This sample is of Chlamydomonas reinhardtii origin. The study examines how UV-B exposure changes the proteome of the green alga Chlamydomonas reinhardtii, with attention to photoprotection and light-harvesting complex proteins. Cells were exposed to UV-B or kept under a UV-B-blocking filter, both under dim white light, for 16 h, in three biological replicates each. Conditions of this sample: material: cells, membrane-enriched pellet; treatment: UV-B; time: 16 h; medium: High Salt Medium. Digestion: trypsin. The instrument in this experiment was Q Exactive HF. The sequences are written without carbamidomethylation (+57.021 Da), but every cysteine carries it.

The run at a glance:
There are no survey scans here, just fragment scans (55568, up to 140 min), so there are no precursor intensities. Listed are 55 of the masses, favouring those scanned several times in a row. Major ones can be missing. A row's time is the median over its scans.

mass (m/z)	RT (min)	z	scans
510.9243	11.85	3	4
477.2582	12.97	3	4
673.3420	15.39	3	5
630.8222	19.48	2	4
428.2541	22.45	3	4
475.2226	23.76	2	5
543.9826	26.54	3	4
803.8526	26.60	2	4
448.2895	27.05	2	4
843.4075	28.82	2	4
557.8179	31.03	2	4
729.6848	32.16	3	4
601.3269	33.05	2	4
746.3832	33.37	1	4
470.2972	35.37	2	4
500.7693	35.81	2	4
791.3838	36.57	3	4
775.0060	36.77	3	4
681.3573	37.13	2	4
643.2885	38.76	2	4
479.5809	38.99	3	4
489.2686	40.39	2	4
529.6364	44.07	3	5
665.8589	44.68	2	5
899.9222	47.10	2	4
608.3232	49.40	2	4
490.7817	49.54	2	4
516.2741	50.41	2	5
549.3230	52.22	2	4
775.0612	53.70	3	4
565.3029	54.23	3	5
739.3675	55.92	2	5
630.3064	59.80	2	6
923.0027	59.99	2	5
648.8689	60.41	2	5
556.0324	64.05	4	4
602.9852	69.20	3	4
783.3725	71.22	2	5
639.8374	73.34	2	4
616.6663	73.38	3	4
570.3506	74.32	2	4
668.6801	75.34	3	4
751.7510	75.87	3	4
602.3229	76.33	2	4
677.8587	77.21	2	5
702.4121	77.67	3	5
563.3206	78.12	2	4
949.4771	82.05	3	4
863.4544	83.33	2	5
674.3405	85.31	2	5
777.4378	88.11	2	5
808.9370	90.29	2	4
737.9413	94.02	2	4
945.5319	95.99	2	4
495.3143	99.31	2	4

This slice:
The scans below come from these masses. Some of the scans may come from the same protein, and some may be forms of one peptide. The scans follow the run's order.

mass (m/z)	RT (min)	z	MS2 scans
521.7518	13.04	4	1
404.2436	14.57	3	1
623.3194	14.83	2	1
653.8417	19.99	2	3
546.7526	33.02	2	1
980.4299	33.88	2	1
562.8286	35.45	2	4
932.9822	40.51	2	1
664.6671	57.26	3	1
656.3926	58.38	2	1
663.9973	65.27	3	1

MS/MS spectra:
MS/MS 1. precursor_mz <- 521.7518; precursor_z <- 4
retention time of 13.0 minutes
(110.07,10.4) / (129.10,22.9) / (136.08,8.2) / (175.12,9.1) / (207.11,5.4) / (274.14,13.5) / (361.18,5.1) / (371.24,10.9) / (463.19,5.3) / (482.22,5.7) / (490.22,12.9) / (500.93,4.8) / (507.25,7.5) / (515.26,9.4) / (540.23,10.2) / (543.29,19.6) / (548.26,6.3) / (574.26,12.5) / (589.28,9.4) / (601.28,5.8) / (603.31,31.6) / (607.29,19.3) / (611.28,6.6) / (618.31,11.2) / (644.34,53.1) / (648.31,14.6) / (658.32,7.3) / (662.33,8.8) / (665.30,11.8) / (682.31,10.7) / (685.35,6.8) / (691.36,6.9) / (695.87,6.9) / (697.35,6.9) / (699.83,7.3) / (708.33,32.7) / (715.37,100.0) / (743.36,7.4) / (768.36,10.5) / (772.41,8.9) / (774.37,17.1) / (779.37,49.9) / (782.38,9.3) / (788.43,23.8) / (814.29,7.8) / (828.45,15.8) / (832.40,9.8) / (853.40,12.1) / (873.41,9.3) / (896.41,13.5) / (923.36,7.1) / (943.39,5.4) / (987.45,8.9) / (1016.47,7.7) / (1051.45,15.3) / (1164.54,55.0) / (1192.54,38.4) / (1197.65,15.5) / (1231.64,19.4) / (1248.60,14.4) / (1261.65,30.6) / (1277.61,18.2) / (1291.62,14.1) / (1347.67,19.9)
Annotation: imm. H 110.07; y(1) 175.12; y(3)-CH4SO 371.24; y(9)^2+ 515.26; y(5)-CH4SO 543.29; y(5)-H2O 589.28; y(5) 607.29; y(6)-CH4SO 644.34; y(6) 708.33; y(7)-CH4SO 715.37; y(7) 779.37; y(8)-CH4SO 828.45; a(9) 1164.54; b(9) 1192.54
Plausible peptides:
1. IKNEHCLCHLATGDM(ox)LR - probable, 90%

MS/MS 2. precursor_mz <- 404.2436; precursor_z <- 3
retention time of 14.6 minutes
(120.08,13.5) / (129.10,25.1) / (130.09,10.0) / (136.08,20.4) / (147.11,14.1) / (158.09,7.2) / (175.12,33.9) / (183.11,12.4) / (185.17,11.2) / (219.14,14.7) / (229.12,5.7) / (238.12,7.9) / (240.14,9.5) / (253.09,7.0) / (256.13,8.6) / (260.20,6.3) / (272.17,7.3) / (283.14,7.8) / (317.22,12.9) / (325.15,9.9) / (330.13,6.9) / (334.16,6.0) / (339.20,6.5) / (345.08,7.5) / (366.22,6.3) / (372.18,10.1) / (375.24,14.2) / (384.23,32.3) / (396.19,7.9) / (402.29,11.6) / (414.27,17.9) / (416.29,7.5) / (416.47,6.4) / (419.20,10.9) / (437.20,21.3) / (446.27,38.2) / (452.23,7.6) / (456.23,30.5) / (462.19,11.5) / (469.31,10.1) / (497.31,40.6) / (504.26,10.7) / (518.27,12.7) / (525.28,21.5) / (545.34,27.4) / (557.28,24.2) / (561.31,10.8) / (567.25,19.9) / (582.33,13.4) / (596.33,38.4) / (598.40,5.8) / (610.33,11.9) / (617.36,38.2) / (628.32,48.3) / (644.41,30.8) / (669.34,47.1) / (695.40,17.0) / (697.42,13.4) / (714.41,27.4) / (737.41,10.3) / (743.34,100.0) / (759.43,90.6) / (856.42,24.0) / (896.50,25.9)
Annotation: y(1)-H2O 129.10; y(1)-NH3 130.09; y(1) 147.11; y(2) 260.20; y(3) 317.22; b(4)-H2O 366.22; b(4) 384.23; a(5) 469.31; b(5) 497.31; y(6) 617.36; y(7) 714.41
Plausible peptides:
1. KPSALPSNVGLK - secure, 99%

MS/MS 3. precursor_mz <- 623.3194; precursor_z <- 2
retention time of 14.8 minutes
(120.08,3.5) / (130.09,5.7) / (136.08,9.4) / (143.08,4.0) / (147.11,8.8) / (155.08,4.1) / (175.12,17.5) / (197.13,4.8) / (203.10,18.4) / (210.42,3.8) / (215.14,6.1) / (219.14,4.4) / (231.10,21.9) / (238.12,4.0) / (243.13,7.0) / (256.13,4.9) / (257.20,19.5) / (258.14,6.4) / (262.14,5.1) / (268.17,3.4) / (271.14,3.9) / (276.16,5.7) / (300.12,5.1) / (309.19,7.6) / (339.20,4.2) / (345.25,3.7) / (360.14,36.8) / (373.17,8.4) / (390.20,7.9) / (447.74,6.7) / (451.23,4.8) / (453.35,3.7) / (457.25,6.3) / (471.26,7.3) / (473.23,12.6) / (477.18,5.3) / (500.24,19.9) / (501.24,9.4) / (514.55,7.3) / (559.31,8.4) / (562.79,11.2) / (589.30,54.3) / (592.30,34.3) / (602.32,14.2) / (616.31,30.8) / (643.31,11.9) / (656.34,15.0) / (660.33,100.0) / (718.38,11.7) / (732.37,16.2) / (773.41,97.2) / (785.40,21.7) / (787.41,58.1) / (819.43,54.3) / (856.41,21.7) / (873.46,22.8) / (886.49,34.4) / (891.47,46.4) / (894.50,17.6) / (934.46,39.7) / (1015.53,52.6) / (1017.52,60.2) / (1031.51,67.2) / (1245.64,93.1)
Annotation: y(1)-NH3 130.09; y(1) 147.11; a(2) 203.10; b(2) 231.10; y(2) 262.14; internal AAQ 271.14; b(3) 360.14; y(3)-NH3 373.17; y(3) 390.20; b(4) 473.23; y(4)-H2O 500.24; y(4)-NH3 501.24; y(5) 589.30; y(6)-NH3 643.31; y(6) 660.33; y(7) 773.41; y(8) 886.49; y(9) 1015.53; parent 1245.64
Plausible peptides:
1. TEELLAAQQDK - secure, 99%

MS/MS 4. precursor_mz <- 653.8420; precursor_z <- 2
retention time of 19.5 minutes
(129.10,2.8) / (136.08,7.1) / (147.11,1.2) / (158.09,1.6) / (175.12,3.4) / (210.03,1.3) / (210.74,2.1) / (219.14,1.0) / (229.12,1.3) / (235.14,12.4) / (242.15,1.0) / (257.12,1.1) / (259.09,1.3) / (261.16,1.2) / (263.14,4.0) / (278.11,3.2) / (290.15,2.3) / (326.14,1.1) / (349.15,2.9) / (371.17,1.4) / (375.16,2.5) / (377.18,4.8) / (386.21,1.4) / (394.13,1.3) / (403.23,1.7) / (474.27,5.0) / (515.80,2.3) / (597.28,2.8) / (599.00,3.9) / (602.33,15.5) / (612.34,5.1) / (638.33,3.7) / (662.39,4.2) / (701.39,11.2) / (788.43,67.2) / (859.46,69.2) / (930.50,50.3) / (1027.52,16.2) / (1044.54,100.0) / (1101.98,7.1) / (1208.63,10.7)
Annotation: imm. Y 136.08; a(2) 235.14; internal NAA 257.12; b(2) 263.14; internal YN 278.11; y(2) 290.15; internal YNA 349.15; b(3) 377.18; y(3)-NH3 386.21; y(3) 403.23; y(4) 474.27; y(5) 602.33; y(6) 701.39; y(7) 788.43; y(8) 859.46; y(9) 930.50; y(10)-NH3 1027.52; y(10) 1044.54
Plausible peptides:
1. VYNAASVQALRD - secure, 99%

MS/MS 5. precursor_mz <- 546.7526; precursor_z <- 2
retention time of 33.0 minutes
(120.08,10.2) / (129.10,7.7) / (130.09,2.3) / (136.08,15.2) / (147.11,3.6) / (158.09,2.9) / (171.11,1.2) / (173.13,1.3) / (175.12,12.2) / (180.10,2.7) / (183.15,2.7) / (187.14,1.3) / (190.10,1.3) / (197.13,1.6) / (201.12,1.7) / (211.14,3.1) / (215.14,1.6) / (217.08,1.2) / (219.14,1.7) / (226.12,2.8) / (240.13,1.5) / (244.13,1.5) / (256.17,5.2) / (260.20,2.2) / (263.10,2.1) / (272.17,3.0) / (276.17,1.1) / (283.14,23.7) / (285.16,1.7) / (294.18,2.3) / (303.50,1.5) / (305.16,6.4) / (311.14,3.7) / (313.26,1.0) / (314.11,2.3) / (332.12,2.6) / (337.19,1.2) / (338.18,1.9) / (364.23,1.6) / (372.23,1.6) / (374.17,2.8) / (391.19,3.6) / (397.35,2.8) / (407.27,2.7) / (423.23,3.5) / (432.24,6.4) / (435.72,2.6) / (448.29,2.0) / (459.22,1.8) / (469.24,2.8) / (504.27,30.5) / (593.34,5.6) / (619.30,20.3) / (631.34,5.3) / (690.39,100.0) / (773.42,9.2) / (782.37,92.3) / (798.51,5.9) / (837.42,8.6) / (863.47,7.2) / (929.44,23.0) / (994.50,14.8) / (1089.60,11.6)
Annotation: imm. F 120.08; imm. Y 136.08; y(1)-NH3 158.09; y(1) 175.12; internal IT-CO 187.14; internal IT-H2O 197.13; internal IT 215.14; internal TD 217.08; y(4)-NH3^2+ 244.13; a(2) 283.14; b(2) 311.14; y(3)-NH3 374.17; y(3) 391.19; y(4) 504.27; y(5) 619.30; y(6) 782.37; y(7) 929.44
Plausible peptides:
1. YFYDITDR - secure, 99%

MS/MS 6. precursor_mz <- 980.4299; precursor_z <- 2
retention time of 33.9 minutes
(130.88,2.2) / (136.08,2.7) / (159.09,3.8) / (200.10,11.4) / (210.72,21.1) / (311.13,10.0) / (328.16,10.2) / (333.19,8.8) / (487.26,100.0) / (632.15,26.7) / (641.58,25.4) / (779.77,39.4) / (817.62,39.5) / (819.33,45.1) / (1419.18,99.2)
Annotation: imm. Y 136.08; imm. W 159.09; b(2) 200.10; b(3)-NH3 311.13; b(3) 328.16; y(2) 333.19; y(4) 487.26
Plausible peptides:
1. AQQAAM(ox)NFYTDDTPGWK - probable, 90%

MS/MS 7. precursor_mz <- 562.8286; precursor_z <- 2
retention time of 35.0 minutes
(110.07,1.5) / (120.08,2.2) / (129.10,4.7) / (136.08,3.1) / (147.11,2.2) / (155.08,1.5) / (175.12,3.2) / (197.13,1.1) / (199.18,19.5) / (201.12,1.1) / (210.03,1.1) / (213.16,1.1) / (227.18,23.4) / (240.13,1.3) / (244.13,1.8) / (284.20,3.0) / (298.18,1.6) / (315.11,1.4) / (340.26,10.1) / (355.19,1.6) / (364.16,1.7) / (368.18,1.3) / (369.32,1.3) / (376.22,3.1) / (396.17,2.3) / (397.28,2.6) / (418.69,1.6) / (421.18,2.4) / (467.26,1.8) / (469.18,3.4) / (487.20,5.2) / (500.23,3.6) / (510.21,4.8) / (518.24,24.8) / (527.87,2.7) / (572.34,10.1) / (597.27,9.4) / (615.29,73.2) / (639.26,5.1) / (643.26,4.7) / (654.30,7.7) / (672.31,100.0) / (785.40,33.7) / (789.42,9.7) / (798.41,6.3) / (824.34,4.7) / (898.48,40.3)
Annotation: y(1)-H2O 129.10; y(1) 147.11; internal GP 155.08; a(2) 199.18; b(2) 227.18; internal LIG 284.20; internal PGC 315.11; b(3) 340.26; y(3) 364.16; internal ILIG 397.28; y(4) 421.18; internal PPGCG 469.18; y(5) 518.24; y(6) 615.29; y(7) 672.31; y(8) 785.40; y(9) 898.48
Plausible peptides:
1. IILIGPPGCGK - secure, 99%

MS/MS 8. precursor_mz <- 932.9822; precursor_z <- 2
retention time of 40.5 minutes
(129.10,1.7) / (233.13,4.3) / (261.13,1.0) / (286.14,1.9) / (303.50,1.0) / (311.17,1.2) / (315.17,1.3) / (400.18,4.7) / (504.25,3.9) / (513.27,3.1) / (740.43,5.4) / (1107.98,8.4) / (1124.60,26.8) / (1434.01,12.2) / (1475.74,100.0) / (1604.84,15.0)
Annotation: a(2) 233.13; b(2) 261.13; internal VAD 286.14; internal NVAD 400.18; y(5) 504.25; b(13) 1475.74; y(15) 1604.84
Plausible peptides:
1. M(ox)IKPLSYLNVADNSGAR - uncertain, 60%

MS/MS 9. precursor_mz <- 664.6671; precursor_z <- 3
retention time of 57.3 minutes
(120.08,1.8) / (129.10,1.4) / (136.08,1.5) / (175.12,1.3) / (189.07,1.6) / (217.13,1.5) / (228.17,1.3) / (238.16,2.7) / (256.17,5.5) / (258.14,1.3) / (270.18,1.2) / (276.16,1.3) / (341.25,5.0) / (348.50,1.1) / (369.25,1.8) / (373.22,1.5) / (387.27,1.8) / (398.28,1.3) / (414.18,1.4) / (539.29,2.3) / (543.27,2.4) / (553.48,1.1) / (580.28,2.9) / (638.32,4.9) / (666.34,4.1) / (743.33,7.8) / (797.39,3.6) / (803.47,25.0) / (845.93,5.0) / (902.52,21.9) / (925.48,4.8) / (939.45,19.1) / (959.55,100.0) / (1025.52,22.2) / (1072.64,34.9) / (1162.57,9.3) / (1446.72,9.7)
Annotation: imm. F 120.08; y(1)-H2O 129.10; b(2) 189.07; y(2)-H2O 258.14; y(2) 276.16; y(14)^2+ 797.39; y(15)^2+ 845.93; y(9) 1025.52; y(10) 1162.57; y(13) 1446.72
Plausible peptides:
1. GMIPFGVQHGTFLTTEEK - probable, 90%

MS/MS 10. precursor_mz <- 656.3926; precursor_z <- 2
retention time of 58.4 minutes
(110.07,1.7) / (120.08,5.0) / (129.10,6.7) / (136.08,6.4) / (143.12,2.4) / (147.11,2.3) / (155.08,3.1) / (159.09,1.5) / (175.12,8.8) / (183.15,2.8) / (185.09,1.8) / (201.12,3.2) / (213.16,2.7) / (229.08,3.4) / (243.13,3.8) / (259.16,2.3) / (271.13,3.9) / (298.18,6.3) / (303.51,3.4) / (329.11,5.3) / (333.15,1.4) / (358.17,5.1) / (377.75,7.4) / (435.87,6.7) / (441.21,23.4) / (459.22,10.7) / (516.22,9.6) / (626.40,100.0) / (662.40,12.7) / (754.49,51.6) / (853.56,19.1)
Annotation: imm. F 120.08; y(1) 175.12; internal VT 201.12; y(6)^2+ 377.75; b(4)-H2O 441.21; b(4) 459.22; y(5) 626.40; y(6) 754.49; y(7) 853.56
Plausible peptides:
1. (pyro)-QFVTVKPLQIR - secure, 99%

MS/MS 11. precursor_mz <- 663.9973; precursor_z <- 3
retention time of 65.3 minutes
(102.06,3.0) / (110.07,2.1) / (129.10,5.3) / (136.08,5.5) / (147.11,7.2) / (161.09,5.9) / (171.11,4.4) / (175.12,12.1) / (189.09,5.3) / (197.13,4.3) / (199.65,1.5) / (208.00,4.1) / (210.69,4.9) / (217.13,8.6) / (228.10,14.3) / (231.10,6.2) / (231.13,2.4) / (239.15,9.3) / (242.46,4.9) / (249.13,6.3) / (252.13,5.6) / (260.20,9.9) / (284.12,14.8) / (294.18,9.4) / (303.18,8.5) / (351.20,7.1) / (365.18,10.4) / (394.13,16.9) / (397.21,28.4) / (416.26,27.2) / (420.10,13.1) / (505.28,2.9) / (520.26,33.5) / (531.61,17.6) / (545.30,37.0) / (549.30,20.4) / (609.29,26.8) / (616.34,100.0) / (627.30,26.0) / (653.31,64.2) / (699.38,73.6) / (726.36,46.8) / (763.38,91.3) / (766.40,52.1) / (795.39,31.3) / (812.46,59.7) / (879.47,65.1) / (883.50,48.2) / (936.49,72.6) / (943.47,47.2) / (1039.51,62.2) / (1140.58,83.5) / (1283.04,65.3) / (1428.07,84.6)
Annotation: imm. E 102.06; y(1) 175.12; b(3) 284.12; y(2) 303.18; b(4) 397.21; y(3) 416.26; y(4) 545.30; b(6)-H2O 609.29; y(5) 616.34; b(6) 627.30; y(6)-CH4SO 699.38; b(7) 726.36; y(6) 763.38; b(8)-H2O 795.39; y(7)-CH4SO 812.46; y(8)-CH4SO 883.50
Plausible peptides:
1. PADLTEVSTEALM(ox)AEIQR - secure, 99%

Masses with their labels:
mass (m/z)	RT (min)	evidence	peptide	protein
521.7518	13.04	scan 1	IKNEHCLCHLATGDM(ox)LR	adenylate kinase (A0A2K3D5Q3)
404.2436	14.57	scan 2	KPSALPSNVGLK	Uncharacterized 341.7 kDa protein in psbD-psbC intergenic region (Q32065)
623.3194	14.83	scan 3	TEELLAAQQDK	CoA carboxyltransferase N-terminal domain-containing protein (A0A2K3D1L8)
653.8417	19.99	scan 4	VYNAASVQALRD	ribose-phosphate diphosphokinase (A0A2K3DHX3)
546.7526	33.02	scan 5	YFYDITDR	Aconitase/3-isopropylmalate dehydratase large subunit alpha/beta/alpha domain-containing protein (A8JG03)
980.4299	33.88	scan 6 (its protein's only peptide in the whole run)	AQQAAM(ox)NFYTDDTPGWK	SEC61B (rests on one peptide)
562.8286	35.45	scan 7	IILIGPPGCGK	adenylate kinase (A0A2K3D5Q3)
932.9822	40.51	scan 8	M(ox)IKPLSYLNVADNSGAR (uncertain)	rpl14, if the peptide is right
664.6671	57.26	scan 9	GMIPFGVQHGTFLTTEEK	CoA carboxyltransferase N-terminal domain-containing protein (A0A2K3D1L8)
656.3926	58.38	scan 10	(pyro)-QFVTVKPLQIR	Uncharacterized 341.7 kDa protein in psbD-psbC intergenic region (Q32065)
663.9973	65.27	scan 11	PADLTEVSTEALM(ox)AEIQR	adenylate kinase (A0A2K3D5Q3)

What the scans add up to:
- Scans 1, 7 and 11: 3 peptides of adenylate kinase (CHLRE_12g557600v5, A0A2K3D5Q3). These scans cover residues 2-19, 31-41 and 48-64 of its 240 residues.
- Scans 2 and 10: 2 peptides of Uncharacterized 341.7 kDa protein in psbD-psbC intergenic region (Q32065). These scans cover residues 1490-1500 and 1577-1588 of its 2971 residues.
- Scans 3 and 9: 2 peptides of CoA carboxyltransferase N-terminal domain-containing protein (CHLRE_12g484000v5, A0A2K3D1L8). These scans cover residues 332-349 and 437-447 of its 455 residues.